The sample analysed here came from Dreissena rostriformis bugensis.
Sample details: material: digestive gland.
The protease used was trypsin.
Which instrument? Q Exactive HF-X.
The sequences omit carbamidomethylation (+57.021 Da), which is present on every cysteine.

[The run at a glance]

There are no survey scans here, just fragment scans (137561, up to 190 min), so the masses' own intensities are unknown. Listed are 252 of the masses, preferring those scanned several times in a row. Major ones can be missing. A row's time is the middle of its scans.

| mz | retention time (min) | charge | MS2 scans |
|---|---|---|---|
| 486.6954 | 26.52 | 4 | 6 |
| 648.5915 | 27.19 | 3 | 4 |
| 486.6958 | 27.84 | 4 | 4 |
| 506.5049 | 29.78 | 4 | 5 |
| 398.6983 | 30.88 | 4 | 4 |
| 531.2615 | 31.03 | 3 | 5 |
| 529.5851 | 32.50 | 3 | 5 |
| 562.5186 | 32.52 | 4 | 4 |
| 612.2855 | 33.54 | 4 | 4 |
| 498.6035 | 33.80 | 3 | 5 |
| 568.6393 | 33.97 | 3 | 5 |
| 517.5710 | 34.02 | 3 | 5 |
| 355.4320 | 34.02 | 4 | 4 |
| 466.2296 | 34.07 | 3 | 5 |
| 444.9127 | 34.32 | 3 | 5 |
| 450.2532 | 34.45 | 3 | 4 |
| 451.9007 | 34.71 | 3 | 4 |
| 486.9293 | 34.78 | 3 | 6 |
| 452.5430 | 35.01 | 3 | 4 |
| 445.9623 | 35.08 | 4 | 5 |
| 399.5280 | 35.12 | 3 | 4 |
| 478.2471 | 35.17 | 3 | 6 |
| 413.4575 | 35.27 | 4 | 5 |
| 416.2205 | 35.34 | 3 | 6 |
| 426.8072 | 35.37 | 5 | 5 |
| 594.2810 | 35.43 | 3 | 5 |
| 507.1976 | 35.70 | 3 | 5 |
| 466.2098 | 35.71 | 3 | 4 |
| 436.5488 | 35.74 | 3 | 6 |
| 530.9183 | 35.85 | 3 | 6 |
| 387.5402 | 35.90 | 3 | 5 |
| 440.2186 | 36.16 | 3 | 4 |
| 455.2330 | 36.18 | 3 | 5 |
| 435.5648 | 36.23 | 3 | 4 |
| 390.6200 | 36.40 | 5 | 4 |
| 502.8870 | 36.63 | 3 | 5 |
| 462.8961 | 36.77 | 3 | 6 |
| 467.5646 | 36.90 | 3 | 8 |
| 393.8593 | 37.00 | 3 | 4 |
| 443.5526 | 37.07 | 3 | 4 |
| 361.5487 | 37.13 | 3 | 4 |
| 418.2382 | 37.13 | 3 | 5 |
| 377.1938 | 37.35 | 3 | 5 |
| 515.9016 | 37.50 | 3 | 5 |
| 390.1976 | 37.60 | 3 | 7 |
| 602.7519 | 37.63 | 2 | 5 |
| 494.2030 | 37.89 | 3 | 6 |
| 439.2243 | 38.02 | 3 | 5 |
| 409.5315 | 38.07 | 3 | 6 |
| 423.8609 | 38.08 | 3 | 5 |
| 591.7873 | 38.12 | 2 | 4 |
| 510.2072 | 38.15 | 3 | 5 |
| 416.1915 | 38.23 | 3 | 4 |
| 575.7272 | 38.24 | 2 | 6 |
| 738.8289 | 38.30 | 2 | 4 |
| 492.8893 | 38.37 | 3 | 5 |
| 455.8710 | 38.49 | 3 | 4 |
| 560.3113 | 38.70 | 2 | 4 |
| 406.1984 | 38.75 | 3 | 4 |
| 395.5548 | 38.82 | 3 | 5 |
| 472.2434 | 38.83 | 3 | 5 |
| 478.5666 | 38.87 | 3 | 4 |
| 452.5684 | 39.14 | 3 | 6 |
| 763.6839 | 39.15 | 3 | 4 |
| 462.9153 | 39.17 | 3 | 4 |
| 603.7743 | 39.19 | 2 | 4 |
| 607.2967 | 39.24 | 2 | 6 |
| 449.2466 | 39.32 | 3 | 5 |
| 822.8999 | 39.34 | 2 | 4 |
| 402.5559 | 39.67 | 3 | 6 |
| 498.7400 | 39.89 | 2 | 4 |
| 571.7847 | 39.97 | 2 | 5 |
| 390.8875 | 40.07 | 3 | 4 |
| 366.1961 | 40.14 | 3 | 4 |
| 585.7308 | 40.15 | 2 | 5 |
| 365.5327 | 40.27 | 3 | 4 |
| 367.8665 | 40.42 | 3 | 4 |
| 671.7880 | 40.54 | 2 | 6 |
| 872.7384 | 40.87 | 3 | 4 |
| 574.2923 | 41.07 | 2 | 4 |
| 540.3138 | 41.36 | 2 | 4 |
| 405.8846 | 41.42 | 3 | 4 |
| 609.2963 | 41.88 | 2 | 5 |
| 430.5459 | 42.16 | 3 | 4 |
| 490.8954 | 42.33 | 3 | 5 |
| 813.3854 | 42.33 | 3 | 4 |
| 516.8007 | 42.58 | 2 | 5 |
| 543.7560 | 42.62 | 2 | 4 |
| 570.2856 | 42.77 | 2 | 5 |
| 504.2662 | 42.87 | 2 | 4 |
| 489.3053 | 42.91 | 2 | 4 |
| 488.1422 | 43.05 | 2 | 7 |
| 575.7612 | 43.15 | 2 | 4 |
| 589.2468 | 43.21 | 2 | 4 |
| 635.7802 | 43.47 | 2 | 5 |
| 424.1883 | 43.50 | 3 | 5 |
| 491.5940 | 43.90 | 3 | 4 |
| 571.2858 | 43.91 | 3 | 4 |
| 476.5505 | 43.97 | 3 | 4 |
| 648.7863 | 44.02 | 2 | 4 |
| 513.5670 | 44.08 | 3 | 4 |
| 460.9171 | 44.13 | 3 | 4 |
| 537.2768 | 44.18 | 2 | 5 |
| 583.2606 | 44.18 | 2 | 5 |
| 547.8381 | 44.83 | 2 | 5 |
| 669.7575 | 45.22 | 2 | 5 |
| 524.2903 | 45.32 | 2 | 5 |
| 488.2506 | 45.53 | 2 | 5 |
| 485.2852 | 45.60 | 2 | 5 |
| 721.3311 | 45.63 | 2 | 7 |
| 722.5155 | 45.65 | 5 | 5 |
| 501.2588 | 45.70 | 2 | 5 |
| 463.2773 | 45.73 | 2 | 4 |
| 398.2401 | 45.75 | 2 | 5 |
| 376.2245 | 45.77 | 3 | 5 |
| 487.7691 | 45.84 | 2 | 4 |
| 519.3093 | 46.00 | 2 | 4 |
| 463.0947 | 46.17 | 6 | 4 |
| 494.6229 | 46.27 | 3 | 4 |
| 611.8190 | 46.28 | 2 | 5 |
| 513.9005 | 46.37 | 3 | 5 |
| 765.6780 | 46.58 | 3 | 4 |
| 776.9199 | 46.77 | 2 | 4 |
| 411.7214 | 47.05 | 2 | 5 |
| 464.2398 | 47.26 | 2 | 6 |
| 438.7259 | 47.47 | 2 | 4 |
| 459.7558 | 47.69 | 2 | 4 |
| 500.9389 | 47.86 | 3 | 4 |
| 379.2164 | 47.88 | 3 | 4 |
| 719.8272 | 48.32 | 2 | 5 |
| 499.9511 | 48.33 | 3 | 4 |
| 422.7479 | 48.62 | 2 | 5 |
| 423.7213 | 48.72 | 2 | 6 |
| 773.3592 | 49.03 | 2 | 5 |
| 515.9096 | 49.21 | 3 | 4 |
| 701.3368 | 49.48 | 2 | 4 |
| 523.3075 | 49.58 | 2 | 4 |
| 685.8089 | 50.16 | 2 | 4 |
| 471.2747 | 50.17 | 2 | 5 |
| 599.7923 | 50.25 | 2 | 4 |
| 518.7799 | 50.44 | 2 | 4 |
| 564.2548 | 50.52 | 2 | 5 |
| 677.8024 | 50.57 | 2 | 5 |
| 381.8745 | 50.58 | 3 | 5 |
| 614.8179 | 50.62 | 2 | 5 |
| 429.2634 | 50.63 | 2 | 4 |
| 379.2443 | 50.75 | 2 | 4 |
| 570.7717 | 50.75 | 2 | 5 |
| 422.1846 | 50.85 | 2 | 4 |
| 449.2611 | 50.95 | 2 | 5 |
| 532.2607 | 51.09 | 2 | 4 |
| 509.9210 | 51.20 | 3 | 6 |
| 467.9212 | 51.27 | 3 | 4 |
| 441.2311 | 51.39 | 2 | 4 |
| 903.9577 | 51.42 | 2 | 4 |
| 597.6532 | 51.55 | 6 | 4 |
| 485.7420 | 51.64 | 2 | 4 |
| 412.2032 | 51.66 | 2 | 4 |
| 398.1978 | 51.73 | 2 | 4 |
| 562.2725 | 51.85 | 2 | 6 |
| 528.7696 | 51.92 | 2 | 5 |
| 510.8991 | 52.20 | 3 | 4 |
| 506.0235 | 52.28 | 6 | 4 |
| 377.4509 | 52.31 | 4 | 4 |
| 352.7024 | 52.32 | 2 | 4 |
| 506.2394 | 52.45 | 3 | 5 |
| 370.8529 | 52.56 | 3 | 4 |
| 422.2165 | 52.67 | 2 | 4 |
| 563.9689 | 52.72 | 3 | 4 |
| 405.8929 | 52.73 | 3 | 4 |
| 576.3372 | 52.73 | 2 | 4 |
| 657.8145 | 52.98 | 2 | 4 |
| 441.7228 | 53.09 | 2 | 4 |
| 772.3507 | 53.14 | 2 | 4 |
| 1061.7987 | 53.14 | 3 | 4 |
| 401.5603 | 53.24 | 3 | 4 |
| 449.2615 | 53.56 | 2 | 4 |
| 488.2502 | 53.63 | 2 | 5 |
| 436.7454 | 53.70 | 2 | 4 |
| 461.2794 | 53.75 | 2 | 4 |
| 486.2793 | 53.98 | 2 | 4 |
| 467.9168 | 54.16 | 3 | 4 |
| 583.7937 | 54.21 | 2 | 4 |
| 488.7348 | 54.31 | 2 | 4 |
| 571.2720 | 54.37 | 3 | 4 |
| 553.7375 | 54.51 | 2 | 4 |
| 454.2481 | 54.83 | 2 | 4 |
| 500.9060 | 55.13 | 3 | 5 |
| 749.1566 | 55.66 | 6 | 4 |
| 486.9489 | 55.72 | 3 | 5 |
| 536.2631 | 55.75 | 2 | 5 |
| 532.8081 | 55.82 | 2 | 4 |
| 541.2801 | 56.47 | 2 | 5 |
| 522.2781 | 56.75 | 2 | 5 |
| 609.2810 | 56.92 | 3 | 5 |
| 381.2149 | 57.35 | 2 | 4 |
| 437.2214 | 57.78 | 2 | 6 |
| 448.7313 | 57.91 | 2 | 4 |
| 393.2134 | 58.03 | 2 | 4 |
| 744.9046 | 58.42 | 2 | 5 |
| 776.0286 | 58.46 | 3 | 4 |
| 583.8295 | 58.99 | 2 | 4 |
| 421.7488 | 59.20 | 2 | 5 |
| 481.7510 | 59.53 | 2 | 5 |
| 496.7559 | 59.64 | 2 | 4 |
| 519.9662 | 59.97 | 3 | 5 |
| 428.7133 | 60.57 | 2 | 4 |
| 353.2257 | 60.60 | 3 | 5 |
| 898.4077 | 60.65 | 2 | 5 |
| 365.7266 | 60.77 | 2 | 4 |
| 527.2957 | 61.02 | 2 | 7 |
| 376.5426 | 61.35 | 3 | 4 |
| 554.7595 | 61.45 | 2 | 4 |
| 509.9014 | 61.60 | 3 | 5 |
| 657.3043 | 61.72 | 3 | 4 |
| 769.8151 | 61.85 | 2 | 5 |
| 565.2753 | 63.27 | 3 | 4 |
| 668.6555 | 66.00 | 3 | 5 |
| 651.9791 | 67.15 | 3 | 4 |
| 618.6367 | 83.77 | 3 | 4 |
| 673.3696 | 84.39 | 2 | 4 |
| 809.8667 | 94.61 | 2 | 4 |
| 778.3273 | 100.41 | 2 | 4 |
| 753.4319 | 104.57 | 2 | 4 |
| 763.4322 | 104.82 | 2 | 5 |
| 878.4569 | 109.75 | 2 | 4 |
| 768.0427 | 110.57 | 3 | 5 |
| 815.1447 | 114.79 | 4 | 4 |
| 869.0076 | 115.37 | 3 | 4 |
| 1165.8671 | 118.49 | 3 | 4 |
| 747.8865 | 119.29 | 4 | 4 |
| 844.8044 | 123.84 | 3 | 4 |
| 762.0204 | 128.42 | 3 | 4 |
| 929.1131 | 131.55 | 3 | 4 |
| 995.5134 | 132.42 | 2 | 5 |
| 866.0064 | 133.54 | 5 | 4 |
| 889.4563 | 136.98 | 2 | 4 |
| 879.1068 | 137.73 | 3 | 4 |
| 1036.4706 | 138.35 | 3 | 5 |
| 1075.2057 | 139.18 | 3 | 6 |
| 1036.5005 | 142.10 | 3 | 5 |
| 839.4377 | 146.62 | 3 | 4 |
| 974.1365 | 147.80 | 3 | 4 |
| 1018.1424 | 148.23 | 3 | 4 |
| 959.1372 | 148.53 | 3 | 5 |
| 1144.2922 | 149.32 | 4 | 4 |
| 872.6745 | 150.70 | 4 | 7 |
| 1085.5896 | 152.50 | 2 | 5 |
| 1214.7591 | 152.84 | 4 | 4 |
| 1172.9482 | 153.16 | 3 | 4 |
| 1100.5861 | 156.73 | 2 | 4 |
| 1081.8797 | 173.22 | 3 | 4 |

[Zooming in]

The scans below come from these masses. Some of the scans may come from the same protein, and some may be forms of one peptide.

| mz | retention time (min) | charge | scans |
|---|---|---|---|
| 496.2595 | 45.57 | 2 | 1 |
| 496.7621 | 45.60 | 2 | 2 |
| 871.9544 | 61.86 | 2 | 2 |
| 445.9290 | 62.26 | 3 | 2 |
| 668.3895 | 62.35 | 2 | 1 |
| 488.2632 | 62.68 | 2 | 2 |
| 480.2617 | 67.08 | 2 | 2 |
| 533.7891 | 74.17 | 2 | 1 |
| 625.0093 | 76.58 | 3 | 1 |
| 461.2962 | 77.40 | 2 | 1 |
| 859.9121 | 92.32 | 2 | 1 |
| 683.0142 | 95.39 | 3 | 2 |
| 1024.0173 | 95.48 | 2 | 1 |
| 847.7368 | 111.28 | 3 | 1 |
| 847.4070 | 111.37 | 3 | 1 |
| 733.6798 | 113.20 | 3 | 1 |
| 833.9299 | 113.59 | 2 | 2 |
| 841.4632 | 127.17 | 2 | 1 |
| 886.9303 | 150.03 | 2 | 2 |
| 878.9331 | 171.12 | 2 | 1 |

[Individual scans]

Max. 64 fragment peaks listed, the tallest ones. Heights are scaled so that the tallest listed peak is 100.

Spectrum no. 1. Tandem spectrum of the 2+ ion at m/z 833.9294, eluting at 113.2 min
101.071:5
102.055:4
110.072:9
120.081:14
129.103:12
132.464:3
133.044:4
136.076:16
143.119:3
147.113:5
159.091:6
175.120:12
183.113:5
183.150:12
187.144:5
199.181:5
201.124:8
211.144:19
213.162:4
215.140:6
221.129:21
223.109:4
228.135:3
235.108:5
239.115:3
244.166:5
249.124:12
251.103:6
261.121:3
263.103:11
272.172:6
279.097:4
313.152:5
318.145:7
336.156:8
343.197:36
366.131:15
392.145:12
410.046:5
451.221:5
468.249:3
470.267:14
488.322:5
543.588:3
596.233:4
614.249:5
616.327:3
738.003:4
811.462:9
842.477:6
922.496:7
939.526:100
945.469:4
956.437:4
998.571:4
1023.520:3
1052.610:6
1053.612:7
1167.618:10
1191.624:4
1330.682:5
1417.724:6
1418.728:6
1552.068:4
Putative peptide: TFSYDIPPQEILSR at M+1 (confident)
Source protein: Band 7 domain-containing protein (DPMN_145501, A0A9D4F594, Dreissena polymorpha)
Matched peaks: y8+ (939.526), a2+ (221.129), int IP (211.144), imm Y (136.076), int SYD (366.131), imm F (120.081), y8++ (470.267), y1+ (175.120), b2+ (249.124), int IP-CO (183.150), y10+ (1167.618), b3+ (336.156), int LS (201.124), y8-NH3+ (922.496), b3-H2O+ (318.145), y9+ isotope (1053.612), y7+ (842.477), y9+ (1052.610), y12+ isotope (1418.728), y12+ (1417.724), int SY (251.103), b5+ (614.249), imm Q (101.071), int LS-H2O (183.113), int FS (235.108), y11+ (1330.682), y4+ (488.322), int SY-CO (223.109), imm E (102.055), int YD (279.097), b5-H2O+ (596.233), int PQEI (468.249)

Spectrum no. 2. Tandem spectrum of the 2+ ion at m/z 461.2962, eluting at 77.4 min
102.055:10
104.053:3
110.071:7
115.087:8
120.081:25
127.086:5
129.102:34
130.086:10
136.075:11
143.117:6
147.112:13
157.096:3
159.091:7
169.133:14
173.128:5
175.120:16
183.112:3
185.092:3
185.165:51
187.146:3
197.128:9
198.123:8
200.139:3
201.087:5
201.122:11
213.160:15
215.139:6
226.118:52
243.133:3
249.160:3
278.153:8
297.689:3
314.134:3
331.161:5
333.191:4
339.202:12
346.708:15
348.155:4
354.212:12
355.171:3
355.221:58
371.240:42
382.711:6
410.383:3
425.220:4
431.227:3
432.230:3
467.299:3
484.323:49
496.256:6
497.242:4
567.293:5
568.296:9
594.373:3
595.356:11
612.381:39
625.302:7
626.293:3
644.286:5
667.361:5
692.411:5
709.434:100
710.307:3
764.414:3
Putative peptide: VLPQIPVR (probable)
Source protein: Vesicle-associated membrane protein 7 (DPMN_024745, A0A9D4RB70, Dreissena polymorpha)
Matched peaks: y6+ (709.434), y6++ (355.221), int PQ (226.118), a2+ (185.165), y4+ (484.323), y3+ (371.240), y5+ (612.381), y1+ (175.120), b2+ (213.160), y6-NH3++ (346.708), int PV-CO (169.133), y3-NH3+ (354.212), int LPQ (339.202), y5-NH3+ (595.356), int PV (197.128), int PQ-CO (198.123), y6-NH3+ (692.411), y4-NH3+ (467.299)

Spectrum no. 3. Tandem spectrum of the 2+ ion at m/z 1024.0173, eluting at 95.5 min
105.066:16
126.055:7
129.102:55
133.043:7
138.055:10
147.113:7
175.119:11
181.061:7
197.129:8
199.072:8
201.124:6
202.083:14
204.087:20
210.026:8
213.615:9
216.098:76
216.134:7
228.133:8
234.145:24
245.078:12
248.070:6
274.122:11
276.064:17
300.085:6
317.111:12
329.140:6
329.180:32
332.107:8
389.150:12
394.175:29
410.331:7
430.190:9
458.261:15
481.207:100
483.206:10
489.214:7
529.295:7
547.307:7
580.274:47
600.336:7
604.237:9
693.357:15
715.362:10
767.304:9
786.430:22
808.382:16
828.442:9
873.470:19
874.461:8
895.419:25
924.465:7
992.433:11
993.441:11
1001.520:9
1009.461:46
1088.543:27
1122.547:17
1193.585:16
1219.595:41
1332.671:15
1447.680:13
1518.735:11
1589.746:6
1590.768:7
Putative peptide: SLKEAADIMSQSPAAMQIR (confident)
Source protein: Band 7 domain-containing protein (DPMN_145501, A0A9D4F594, Dreissena polymorpha)
Matched peaks: y11+ (1219.595), int KEA (329.180), y10+ (1088.543), y7+ (786.430), y8+ (873.470), b4+ (458.261), y12+ (1332.671), y13+ (1447.680), y14+ (1518.735), int AAM (274.122), y1+ (175.119), b7+ (715.362), y9+ (1001.520), b8+ (828.442), b6+ (600.336), y4+ (547.307), b5+ (529.295), y15+ (1589.746), b2+ (201.124)

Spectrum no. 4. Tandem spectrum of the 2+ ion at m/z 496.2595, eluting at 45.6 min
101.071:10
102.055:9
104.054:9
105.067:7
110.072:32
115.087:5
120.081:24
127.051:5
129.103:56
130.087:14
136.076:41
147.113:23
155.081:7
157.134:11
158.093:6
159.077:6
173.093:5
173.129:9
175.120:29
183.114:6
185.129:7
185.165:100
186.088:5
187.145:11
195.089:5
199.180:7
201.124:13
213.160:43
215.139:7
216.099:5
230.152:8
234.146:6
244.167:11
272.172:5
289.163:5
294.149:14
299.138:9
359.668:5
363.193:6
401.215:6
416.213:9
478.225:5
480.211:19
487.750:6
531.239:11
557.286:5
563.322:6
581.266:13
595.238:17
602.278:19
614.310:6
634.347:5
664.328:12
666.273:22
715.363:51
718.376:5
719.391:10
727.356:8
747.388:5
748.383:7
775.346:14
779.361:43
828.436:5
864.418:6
Putative peptide: VILADGEM[+15.9949]K (confident)
Source protein: Band 7 domain-containing protein (DPMN_145501, A0A9D4F594, Dreissena polymorpha)
Matched peaks: a2+ (185.165), y1-H2O+ (129.103), y7-CH4SO+ (715.363), y7+ (779.361), b2+ (213.160), y1+ (147.113), y6+ (666.273), y6-CH4SO+ (602.278), y4+ (480.211), y5+ (595.238), y1-NH3+ (130.087), y2+ (294.149), y5-CH4SO+ (531.239), imm E (102.055), y4-CH4SO+ (416.213), imm M (104.054), y2-CH4SO+ (230.152), precursor-NH3++ (487.750)

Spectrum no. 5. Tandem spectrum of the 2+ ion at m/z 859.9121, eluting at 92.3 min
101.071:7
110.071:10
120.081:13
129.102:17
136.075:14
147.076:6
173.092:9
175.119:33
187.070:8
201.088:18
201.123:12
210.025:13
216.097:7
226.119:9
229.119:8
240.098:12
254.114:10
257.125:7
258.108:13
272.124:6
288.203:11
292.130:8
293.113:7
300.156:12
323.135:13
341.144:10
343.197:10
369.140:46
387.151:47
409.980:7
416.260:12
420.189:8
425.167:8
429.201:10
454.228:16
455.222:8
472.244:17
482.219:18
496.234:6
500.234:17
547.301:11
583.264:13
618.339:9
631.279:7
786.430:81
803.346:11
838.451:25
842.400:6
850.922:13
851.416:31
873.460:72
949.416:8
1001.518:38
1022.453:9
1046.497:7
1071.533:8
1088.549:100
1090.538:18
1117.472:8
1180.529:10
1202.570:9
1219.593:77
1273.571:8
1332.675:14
Relative to scan 3, the neutral mass is about 328.21 Da lighter. Recurring here: that scan's y1+, y4+, y7+, y8+, y9+, y10+, y11+ and y12+. Shifted by that mass: scan 3's b5+ to 201.088 (b2+ here), b6+ to 272.124 (b3+ here), b7+ to 387.151 (b4+ here), b8+ to 500.234 (b5+ here).
Putative peptide: EAADIMSQSPAAMQIR (confident)
Source protein: Band 7 domain-containing protein (DPMN_145501, A0A9D4F594, Dreissena polymorpha)
Matched peaks: y10+ (1088.549), y7+ (786.430), y11+ (1219.593), y8+ (873.460), b4+ (387.151), b4-H2O+ (369.140), y9+ (1001.518), y1+ (175.119), b2+ (201.088), b5-H2O+ (482.219), b5+ (500.234), y12+ (1332.675), int AAD (258.108), int DI-CO (201.123), y3+ (416.260), int ADI (300.156), y4+ (547.301), y2+ (288.203), b3-H2O+ (254.114), a2+ (173.092), y11-NH3+ (1202.570), y5+ (618.339), int AD (187.070), int DI (229.119), y10-NH3+ (1071.533), int SQ (216.097), b6+ (631.279), imm Q (101.071), b3+ (272.124)

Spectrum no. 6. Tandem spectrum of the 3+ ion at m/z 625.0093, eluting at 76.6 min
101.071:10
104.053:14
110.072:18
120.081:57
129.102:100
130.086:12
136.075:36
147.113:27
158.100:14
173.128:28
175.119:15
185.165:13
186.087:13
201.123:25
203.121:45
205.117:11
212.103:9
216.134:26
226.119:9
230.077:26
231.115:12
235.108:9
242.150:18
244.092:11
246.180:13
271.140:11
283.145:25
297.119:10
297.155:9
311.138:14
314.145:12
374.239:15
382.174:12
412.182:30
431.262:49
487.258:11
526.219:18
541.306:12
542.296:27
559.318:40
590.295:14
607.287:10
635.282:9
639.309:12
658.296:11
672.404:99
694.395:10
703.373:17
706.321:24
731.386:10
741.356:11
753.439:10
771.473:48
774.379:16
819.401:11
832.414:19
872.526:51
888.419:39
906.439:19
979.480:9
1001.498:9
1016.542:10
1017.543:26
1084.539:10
Putative peptide: FSKPGAADNLTVLQGQVK (confident)
Source protein: Vesicle-associated membrane protein 7 (DPMN_024745, A0A9D4RB70, Dreissena polymorpha)
Matched peaks: y1-H2O+ (129.102), y6+ (672.404), imm F (120.081), y8+ (872.526), y4+ (431.262), y7+ (771.473), y5+ (559.318), b9+ (888.419), int PGAAD (412.182), y5-NH3+ (542.296), y1+ (147.113), y4++ (216.134), b8+ (774.379), y3+ (374.239), y2+ (246.180), int QGQ (314.145), y1-NH3+ (130.086), imm Q (101.071), b11-H2O+ (1084.539), int PGAA (297.155), b2+ (235.108), int PGA (226.119), b10+ (1001.498)

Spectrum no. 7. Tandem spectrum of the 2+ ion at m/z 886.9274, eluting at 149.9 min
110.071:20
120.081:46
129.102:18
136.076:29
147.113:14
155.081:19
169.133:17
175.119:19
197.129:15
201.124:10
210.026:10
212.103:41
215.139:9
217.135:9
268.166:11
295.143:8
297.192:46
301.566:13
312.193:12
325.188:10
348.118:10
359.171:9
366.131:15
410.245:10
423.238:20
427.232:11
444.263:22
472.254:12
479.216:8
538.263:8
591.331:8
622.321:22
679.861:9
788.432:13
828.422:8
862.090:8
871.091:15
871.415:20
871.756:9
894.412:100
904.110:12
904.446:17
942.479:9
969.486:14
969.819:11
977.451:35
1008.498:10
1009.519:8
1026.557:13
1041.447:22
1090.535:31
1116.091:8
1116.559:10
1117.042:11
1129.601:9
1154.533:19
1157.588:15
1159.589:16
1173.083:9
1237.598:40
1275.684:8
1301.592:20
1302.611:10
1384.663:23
Putative peptide: GPGLFFLM[+15.9949]PCVDTFR (confident)
Source protein: Band 7 domain-containing protein (DPMN_145501, A0A9D4F594, Dreissena polymorpha)
Matched peaks: y7+ (894.412), imm F (120.081), a4+ (297.192), b3+ (212.103), y10-CH4SO+ (1237.598), y8-CH4SO+ (977.451), y9-CH4SO+ (1090.535), y11-CH4SO+ (1384.663), y8+ (1041.447), a5+ (444.263), y10+ (1301.592), y3+ (423.238), y1+ (175.119), y9+ (1154.533), b2+ (155.081), b5+ (472.254), int PGL (268.166), b4+ (325.188), y4+ (538.263)

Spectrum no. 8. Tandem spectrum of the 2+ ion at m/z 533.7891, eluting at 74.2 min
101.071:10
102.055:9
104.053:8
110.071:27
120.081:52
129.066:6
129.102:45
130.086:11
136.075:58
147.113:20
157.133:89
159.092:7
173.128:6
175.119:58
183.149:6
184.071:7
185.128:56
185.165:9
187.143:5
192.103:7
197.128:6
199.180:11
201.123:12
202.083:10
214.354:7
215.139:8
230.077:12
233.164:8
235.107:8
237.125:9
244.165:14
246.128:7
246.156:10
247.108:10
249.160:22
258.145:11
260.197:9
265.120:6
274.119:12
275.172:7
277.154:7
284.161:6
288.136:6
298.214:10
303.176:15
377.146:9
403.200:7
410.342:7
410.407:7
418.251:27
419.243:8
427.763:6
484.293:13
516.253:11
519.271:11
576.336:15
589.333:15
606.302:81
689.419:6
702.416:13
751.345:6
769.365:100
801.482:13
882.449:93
Putative peptide: AILYSCIAR (probable)
Source protein: Vesicle-associated membrane protein 7 (DPMN_024745, A0A9D4RB70, Dreissena polymorpha)
Matched peaks: y6+ (769.365), y7+ (882.449), a2+ (157.133), y5+ (606.302), y1+ (175.119), imm Y (136.075), b2+ (185.128), int LY-CO (249.160), int CI (274.119), y4+ (519.271), y2+ (246.156), b3+ (298.214), int LY (277.154), int CI-CO (246.128)

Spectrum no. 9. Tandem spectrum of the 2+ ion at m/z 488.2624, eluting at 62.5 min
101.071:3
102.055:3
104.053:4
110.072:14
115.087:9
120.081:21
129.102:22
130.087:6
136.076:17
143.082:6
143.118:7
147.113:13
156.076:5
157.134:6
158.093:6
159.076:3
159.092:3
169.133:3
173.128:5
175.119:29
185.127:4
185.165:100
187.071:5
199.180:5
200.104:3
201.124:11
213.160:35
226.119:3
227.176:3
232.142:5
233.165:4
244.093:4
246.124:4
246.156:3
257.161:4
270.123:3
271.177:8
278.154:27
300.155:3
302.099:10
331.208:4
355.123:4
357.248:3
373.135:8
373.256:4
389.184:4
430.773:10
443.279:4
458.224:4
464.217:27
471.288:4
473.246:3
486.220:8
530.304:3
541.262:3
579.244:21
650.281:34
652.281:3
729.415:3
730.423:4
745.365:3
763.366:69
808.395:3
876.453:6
Relative to scan 4, this peptide measures about 15.99 Da lighter. Shared peaks include scan 4's b2+ and y1+. Shifted by that mass: that scan's y2+ to 278.154, y4+ to 464.217, y5+ to 579.244, y6+ to 650.281, y7+ to 763.366.
Putative peptide: VILADGEMK (confident)
Source protein: Band 7 domain-containing protein (DPMN_145501, A0A9D4F594, Dreissena polymorpha)
Matched peaks: a2+ (185.165), y7+ (763.366), b2+ (213.160), y6+ (650.281), y2+ (278.154), y4+ (464.217), y1-H2O+ (129.102), y5+ (579.244), y1+ (147.113), int DGE (302.099), int ADGE (373.135), int LA-CO (157.134), y8+ (876.453), y1-NH3+ (130.087), int IL-CO (199.180), int AD (187.071), imm M (104.053), y3-H2O+ (389.184), int LA (185.127), int ADG (244.093), int LAD (300.155), int AD-CO (159.076), imm E (102.055), int IL (227.176)

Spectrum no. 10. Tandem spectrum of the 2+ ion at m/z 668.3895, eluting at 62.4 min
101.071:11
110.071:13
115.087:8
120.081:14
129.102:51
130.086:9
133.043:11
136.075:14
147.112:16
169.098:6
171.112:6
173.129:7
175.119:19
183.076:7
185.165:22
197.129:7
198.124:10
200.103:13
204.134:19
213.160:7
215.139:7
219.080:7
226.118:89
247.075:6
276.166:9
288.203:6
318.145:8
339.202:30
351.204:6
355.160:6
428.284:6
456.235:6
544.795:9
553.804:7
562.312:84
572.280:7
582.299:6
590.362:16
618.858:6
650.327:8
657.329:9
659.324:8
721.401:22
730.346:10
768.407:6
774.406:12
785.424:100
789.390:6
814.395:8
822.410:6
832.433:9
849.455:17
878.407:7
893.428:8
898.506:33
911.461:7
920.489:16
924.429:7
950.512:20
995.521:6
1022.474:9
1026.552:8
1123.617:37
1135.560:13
Compared with scan 2, this peptide measures about 414.19 Da heavier. Recurring here: scan 2's b2+. Moved by the same mass, divided by the ion's charge: that scan's y3+ to 785.424 (y7+ here), y4+ to 898.506 (y8+ here), y5+ to 1026.552 (y9+ here), y6+ to 1123.617 (y10+ here), y6++ to 562.312 (y10++ here).
Putative peptide: VLPQIPVRNDGK (confident)
Source protein: Vesicle-associated membrane protein 7 (DPMN_024745, A0A9D4RB70, Dreissena polymorpha)
Matched peaks: y7+ (785.424), y10++ (562.312), y1-H2O+ (129.102), y10+ (1123.617), y8+ (898.506), int LPQ (339.202), a2+ (185.165), y2+ (204.134), y1+ (147.112), imm Q (101.071), y1-NH3+ (130.086), y9+ (1026.552), y5-NH3+ (572.280), b2+ (213.160), y10-NH3++ (553.804), y7-NH3+ (768.407), int PVRND (582.299), y11++ (618.858)

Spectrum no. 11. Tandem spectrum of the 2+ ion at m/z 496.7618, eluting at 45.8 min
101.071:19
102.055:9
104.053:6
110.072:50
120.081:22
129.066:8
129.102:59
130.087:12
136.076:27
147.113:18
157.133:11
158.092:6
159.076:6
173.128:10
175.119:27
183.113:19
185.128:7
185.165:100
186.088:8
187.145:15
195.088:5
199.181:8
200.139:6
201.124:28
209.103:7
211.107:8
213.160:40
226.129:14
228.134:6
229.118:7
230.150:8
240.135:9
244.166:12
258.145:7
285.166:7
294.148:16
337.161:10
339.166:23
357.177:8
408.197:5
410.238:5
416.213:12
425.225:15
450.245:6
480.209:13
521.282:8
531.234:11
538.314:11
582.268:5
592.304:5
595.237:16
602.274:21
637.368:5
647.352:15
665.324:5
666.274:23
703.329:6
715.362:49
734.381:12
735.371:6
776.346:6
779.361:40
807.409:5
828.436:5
Putative peptide: VILADGEM[+15.9949]K at M+1 (confident)
Source protein: Band 7 domain-containing protein (DPMN_145501, A0A9D4F594, Dreissena polymorpha)
Matched peaks: a2+ (185.165), y1-H2O+ (129.102), y7-CH4SO+ (715.362), y7+ (779.361), b2+ (213.160), y6+ (666.274), y6-CH4SO+ (602.274), y1+ (147.113), y2+ (294.148), y5+ (595.237), y4+ (480.209), y4-CH4SO+ (416.213), y1-NH3+ (130.087), imm E (102.055), y2-CH4SO+ (230.150), int LADG (357.177), imm M (104.053)

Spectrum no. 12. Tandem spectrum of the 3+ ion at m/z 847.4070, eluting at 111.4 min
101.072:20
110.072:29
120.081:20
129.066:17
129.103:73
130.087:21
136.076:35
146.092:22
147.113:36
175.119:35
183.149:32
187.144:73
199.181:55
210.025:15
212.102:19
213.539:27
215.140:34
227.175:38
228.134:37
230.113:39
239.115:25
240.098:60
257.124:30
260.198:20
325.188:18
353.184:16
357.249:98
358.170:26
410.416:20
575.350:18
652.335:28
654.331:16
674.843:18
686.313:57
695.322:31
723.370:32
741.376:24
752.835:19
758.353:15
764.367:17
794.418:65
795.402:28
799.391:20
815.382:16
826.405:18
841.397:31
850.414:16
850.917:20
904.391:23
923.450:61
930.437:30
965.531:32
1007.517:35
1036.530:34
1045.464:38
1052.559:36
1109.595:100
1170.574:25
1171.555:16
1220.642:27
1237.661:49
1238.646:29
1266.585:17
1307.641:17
Putative peptide: GERLDDLMDKTDDLEAASATFAR (probable)
Source protein: Vesicle-associated membrane protein 7 (DPMN_024745, A0A9D4RB70, Dreissena polymorpha)
Matched peaks: y8+ (794.418), y9+ (923.450), b6+ (686.313), int AAS (230.113), b9+ (1045.464), y1+ (175.119), y10+ (1036.530), y7+ (723.370), precursor-H2O+++ (841.397), b12++ (695.322), b8+ (930.437), y6+ (652.335), imm F (120.081), b7+ (799.391), b13++ (752.835), int AAS-H2O (212.102), y12+ (1266.585), y7-H2O++ (353.184)

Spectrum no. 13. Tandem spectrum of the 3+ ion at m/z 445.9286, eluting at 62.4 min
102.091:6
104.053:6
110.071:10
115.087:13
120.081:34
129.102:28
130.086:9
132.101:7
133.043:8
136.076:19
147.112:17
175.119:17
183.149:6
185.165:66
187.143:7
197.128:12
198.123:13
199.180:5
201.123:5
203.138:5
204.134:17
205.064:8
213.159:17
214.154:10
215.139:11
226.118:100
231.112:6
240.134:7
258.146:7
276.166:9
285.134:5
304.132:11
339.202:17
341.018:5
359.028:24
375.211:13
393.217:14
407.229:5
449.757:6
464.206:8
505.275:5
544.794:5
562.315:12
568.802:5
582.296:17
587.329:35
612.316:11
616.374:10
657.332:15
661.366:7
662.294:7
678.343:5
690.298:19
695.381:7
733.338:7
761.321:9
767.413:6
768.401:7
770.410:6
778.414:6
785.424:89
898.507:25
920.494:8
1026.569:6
The same neutral mass as scan 10, at another charge and at about the same time. Shared peaks include scan 10's b2+, y1+, y2+, y7+, y8+, y9+ and y10++.
Putative peptide: VLPQIPVRNDGK (confident)
Source protein: Vesicle-associated membrane protein 7 (DPMN_024745, A0A9D4RB70, Dreissena polymorpha)
Matched peaks: y7+ (785.424), a2+ (185.165), y1-H2O+ (129.102), y8+ (898.507), y2+ (204.134), y1+ (147.112), int LPQ (339.202), b2+ (213.159), int PVRND (582.296), y7++ (393.217), y10+++ (375.211), y10++ (562.315), y1-NH3+ (130.086), y7-NH3+ (768.401), y7-H2O+ (767.413), y9+ (1026.569), y8++ (449.757), y9-NH3++ (505.275)

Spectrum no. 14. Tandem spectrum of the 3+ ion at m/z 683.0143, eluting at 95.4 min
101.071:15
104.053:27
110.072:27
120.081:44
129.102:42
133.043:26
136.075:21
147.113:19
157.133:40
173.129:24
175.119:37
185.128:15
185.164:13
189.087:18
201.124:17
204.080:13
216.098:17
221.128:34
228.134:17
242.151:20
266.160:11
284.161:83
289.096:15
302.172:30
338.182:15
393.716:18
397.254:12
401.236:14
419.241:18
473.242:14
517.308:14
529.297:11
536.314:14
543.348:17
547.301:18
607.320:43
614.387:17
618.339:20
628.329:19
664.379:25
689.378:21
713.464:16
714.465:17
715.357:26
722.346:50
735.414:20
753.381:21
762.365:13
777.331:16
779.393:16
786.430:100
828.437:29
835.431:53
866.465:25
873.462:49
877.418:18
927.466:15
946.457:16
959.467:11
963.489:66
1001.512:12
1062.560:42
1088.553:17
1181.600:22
Same neutral mass as scan 3, at another charge and at about the same time. Shared peaks include scan 3's b7+, b8+, y1+, y4+, y7+, y8+, y9+ and y10+.
Putative peptide: SLKEAADIMSQSPAAMQIR (confident)
Source protein: Band 7 domain-containing protein (DPMN_145501, A0A9D4F594, Dreissena polymorpha)
Matched peaks: y7+ (786.430), y8+ (873.462), y1+ (175.119), b8+ (828.437), imm M (104.053), b7+ (715.357), a2+ (173.129), y6+ (689.378), y5+ (618.339), y4+ (547.301), y7++ (393.716), y10+ (1088.553), b2+ (201.124), imm Q (101.071), y9+ (1001.512), b9+ (959.467), b5+ (529.297)

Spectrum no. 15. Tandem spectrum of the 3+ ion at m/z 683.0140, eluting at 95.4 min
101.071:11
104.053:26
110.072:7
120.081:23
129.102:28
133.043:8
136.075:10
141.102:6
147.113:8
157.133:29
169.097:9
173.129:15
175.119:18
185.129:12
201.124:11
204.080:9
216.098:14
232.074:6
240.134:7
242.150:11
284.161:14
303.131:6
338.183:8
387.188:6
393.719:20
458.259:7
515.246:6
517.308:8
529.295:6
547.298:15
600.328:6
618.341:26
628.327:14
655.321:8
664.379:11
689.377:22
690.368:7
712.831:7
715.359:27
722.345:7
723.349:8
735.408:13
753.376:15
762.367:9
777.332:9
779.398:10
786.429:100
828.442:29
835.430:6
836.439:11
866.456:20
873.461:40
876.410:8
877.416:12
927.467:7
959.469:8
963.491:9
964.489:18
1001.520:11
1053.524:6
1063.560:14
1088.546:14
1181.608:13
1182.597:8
The same neutral mass as scan 3, at another charge and at about the same time. The peaks in common include that scan's b7+, b8+, y1+, y4+, y7+, y8+, y9+ and y10+.
Putative peptide: SLKEAADIMSQSPAAMQIR (confident)
Source protein: Band 7 domain-containing protein (DPMN_145501, A0A9D4F594, Dreissena polymorpha)
Matched peaks: y7+ (786.429), y8+ (873.461), b8+ (828.442), b7+ (715.359), imm M (104.053), y5+ (618.341), y6+ (689.377), y7++ (393.719), y1+ (175.119), y4+ (547.298), a2+ (173.129), int SQ (216.098), y10+ (1088.546), y9+ (1001.520), int QI (242.150), b2+ (201.124), imm Q (101.071), int PA (169.097), b9+ (959.469), int PAA (240.134), b4+ (458.259), int SQS (303.131), b6+ (600.328), b10-NH3++ (515.246), int PA-CO (141.102), b5+ (529.295)

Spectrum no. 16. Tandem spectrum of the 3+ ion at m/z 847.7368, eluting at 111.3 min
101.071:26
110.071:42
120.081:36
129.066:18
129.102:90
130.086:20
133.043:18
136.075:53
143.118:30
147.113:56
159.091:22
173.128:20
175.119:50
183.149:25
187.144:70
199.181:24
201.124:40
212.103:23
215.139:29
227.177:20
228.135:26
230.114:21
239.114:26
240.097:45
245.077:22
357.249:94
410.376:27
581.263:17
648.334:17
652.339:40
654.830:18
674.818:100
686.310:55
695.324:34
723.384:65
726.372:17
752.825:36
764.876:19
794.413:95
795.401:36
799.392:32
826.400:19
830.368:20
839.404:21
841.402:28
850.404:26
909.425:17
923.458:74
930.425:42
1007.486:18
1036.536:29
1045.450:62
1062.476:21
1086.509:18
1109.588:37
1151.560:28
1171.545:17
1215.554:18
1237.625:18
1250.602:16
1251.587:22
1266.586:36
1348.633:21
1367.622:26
Putative peptide: GERLDDLMDKTDDLEAASATFAR at M+1 (confident)
Source protein: Vesicle-associated membrane protein 7 (DPMN_024745, A0A9D4RB70, Dreissena polymorpha)
Matched peaks: y8+ (794.413), y9+ (923.458), y7+ (723.384), b9+ (1045.450), b6+ (686.310), y1+ (175.119), b8+ (930.425), y6+ (652.339), y12+ (1266.586), b13++ (752.825), imm F (120.081), b12++ (695.324), b7+ (799.392), y10+ (1036.536), precursor-H2O+++ (841.402), y11+ (1151.560), y13+ (1367.622), int AAS-H2O (212.103), int AAS (230.114), b16++ (909.425)

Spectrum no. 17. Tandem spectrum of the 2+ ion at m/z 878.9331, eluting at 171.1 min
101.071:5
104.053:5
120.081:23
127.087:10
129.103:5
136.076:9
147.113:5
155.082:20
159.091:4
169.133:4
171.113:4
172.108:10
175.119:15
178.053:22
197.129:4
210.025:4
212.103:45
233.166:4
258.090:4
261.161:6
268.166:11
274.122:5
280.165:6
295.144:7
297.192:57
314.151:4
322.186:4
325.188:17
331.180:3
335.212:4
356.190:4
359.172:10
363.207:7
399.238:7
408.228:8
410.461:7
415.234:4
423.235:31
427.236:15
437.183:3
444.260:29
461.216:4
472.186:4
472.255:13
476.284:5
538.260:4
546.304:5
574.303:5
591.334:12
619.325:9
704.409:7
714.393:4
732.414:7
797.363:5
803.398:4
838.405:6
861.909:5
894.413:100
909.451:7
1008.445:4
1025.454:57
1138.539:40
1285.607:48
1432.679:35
Against scan 7, this peptide measures about 15.99 Da lighter. The peaks in common include scan 7's b2+, b3+, b4+, b5+, y1+, y3+, y4+ and y7+. Moved by the same mass: scan 7's y8+ to 1025.454, y9+ to 1138.539, y10+ to 1285.607.
Putative peptide: GPGLFFLMPCVDTFR (confident)
Source protein: Band 7 domain-containing protein (DPMN_145501, A0A9D4F594, Dreissena polymorpha)
Matched peaks: y7+ (894.413), y8+ (1025.454), a4+ (297.192), y10+ (1285.607), b3+ (212.103), y9+ (1138.539), y11+ (1432.679), y3+ (423.235), a5+ (444.260), imm F (120.081), b2+ (155.082), b4+ (325.188), y1+ (175.119), b5+ (472.255), int PGL (268.166), a2+ (127.087), b6+ (619.325), int LFF (408.228), int FF (295.144), b7+ (732.414), a7+ (704.409), int LF (261.161), y6+ (797.363), imm M (104.053), b7-H2O+ (714.393), y4+ (538.260), int LF-CO (233.166), int PC (258.090), int GL (171.113), int PGLF (415.234), int PCVD (472.186), y2+ (322.186)

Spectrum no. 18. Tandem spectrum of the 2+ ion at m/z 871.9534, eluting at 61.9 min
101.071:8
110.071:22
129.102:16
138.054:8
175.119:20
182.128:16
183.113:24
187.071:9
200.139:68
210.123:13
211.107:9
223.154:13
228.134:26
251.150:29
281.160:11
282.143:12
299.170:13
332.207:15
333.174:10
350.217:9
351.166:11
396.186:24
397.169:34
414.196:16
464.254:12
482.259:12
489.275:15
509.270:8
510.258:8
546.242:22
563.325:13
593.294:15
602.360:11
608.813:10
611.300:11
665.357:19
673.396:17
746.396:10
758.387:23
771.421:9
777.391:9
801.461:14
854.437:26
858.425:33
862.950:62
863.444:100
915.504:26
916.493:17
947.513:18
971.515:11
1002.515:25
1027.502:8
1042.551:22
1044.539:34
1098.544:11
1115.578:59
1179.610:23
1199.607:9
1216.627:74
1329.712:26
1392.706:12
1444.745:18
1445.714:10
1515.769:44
Putative peptide: NLADLFRPDGPRM[+15.9949]PK (likely)
Source protein: Uncharacterized protein (DPMN_193499, A0A9D3XWA0, Dreissena polymorpha), if the peptide is right
Matched peaks: precursor-NH3++ (863.444), y10+ (1216.627), a2+ (200.139), precursor-H2O++ (862.950), y13+ (1515.769), b4-NH3+ (397.169), y11+ (1329.712), b2+ (228.134), b4-H2O+ (396.186), y13++ (758.387), y11++ (665.357), y12+ (1444.745), y1-H2O+ (129.102), b4+ (414.196), b3+ (299.170), b2-H2O+ (210.123), b3-NH3+ (282.143), b8++ (464.254), b3-H2O+ (281.160), y10++ (608.813), int AD (187.071), y10-NH3+ (1199.607), b2-NH3+ (211.107), b5-H2O+ (509.270), b5-NH3+ (510.258)

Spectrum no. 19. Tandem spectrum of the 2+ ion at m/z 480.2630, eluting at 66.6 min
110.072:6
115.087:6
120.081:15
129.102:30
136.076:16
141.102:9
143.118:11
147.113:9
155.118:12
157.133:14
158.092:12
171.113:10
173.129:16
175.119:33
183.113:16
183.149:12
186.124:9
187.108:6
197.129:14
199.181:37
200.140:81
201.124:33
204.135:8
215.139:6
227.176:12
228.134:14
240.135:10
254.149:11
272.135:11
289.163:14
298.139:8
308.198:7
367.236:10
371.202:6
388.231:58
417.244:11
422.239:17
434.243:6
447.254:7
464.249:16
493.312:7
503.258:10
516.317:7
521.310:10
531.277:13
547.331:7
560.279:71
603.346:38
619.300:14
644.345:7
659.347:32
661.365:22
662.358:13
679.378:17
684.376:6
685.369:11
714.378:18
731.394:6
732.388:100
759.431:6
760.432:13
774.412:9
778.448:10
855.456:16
Putative peptide: NIESVIER (probable)
Source protein: Vesicle-associated membrane protein 7 (DPMN_024745, A0A9D4RB70, Dreissena polymorpha)
Matched peaks: y6+ (732.388), a2+ (200.140), y5+ (603.346), y1+ (175.119), y6-H2O+ (714.378), b2+ (228.134), y1-NH3+ (158.092), y3+ (417.244), y4+ (516.317)

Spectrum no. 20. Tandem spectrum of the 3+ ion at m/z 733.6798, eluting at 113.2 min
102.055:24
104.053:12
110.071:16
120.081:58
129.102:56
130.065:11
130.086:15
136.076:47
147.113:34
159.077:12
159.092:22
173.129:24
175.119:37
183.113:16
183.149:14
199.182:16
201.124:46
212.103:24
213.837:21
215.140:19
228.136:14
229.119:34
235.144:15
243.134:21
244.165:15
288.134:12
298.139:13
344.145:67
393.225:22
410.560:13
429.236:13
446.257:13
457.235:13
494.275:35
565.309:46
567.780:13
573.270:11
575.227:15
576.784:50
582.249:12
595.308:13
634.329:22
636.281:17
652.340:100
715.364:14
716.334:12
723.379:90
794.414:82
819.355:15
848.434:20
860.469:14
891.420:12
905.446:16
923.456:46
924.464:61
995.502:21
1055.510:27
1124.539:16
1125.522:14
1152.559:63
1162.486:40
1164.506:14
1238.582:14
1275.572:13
Putative peptide: LDDLMDKTDDLEAASATFAR at M+1 (confident)
Source protein: Vesicle-associated membrane protein 7 (DPMN_024745, A0A9D4RB70, Dreissena polymorpha)
Matched peaks: y6+ (652.340), y7+ (723.379), y8+ (794.414), b3+ (344.145), y9+ isotope (924.464), imm F (120.081), y5+ (565.309), a2+ (201.124), y9+ (923.456), b10+ (1162.486), y1+ (175.119), y4+ (494.275), b2+ (229.119), imm E (102.055), y6-H2O+ (634.329), y3+ (393.225), int LE (243.134), int LE-CO (215.140), y9-H2O+ (905.446), a4+ (429.236), b4+ (457.235), y11-NH3++ (567.780), b11+ (1275.572), int AS (159.077), imm M (104.053)

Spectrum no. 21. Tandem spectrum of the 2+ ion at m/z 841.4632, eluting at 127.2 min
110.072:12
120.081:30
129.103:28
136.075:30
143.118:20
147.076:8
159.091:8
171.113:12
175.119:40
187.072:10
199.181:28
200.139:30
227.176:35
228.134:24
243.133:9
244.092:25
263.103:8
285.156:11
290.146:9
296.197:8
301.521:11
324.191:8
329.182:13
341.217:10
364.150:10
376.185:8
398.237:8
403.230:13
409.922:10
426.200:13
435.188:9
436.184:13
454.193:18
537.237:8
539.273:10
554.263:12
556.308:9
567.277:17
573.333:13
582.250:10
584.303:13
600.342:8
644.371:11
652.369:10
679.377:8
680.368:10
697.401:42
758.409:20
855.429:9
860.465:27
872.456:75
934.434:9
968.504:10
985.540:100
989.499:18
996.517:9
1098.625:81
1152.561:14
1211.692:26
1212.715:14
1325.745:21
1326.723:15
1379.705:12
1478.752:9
Putative peptide: [+42.0106]-SNINIIIQGINGDLR (probable)
Source protein: Ubiquitin-like domain-containing protein (DPMN_059926, A0A9D4C4A6, Dreissena polymorpha)
Matched peaks: y9+ (985.540), y10+ (1098.625), y8+ (872.456), y1+ (175.119), int II (227.176), int NI-CO (200.139), int II-CO (199.181), b2+ (244.092), int NI (228.134), y12+ (1325.745), int GI-CO (143.118), b4-NH3+ (454.193), b5-NH3+ (567.277), a3+ (329.182), y3+ (403.230), b5+ (584.303), int GI (171.113), int GIN (285.156), b6-NH3+ (680.368), int INI (341.217), y9-NH3+ (968.504), a5+ (556.308), y8-NH3+ (855.429), b6-H2O+ (679.377)

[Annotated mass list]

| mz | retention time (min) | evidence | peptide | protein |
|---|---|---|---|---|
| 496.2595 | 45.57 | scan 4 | VILADGEM[+15.9949]K | Band 7 domain-containing protein (A0A9D4F594) |
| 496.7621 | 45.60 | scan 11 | VILADGEM[+15.9949]K at M+1 | Band 7 domain-containing protein (A0A9D4F594) |
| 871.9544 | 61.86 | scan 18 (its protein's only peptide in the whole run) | NLADLFRPDGPRM[+15.9949]PK (uncertain) | Uncharacterized protein (A0A9D3XWA0), if the peptide is right (rests on one peptide) |
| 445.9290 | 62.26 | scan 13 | VLPQIPVRNDGK | Vesicle-associated membrane protein 7 (A0A9D4RB70) |
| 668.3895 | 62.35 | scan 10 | VLPQIPVRNDGK | Vesicle-associated membrane protein 7 (A0A9D4RB70) |
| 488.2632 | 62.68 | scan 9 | VILADGEMK | Band 7 domain-containing protein (A0A9D4F594) |
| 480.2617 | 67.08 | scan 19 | NIESVIER | Vesicle-associated membrane protein 7 (A0A9D4RB70) |
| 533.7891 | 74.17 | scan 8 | AILYSCIAR | Vesicle-associated membrane protein 7 (A0A9D4RB70) |
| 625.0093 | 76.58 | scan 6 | FSKPGAADNLTVLQGQVK | Vesicle-associated membrane protein 7 (A0A9D4RB70) |
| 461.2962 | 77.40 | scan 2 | VLPQIPVR | Vesicle-associated membrane protein 7 (A0A9D4RB70) |
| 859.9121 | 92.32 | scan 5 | EAADIMSQSPAAMQIR | Band 7 domain-containing protein (A0A9D4F594) |
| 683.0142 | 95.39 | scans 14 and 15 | SLKEAADIMSQSPAAMQIR | Band 7 domain-containing protein (A0A9D4F594) |
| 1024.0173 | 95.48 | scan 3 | SLKEAADIMSQSPAAMQIR | Band 7 domain-containing protein (A0A9D4F594) |
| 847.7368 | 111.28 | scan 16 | GERLDDLMDKTDDLEAASATFAR at M+1 | Vesicle-associated membrane protein 7 (A0A9D4RB70) |
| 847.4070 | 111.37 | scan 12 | GERLDDLMDKTDDLEAASATFAR | Vesicle-associated membrane protein 7 (A0A9D4RB70) |
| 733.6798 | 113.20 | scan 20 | LDDLMDKTDDLEAASATFAR at M+1 | Vesicle-associated membrane protein 7 (A0A9D4RB70) |
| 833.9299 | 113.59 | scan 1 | TFSYDIPPQEILSR at M+1 | Band 7 domain-containing protein (A0A9D4F594) |
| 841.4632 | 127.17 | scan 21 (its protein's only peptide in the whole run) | [+42.0106]-SNINIIIQGINGDLR | Ubiquitin-like domain-containing protein (A0A9D4C4A6) (rests on one peptide) |
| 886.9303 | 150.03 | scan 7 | GPGLFFLM[+15.9949]PCVDTFR | Band 7 domain-containing protein (A0A9D4F594) |
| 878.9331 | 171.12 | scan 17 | GPGLFFLMPCVDTFR | Band 7 domain-containing protein (A0A9D4F594) |

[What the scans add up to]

- Scans 1, 3, 4, 5, 7, 9, 11, 14, 15 and 17: 5 peptides of Band 7 domain-containing protein (DPMN_145501, A0A9D4F594, Dreissena polymorpha). These scans cover residues 69-83, 89-102, 212-220 and 224-242 of its 273 residues.
- Scans 2, 6, 8, 10, 12, 13, 16, 19 and 20: 7 peptides of Vesicle-associated membrane protein 7 (DPMN_024745, A0A9D4RB70, Dreissena polymorpha). These scans cover residues 2-10, 34-45, 121-138 and 147-177 of its 243 residues.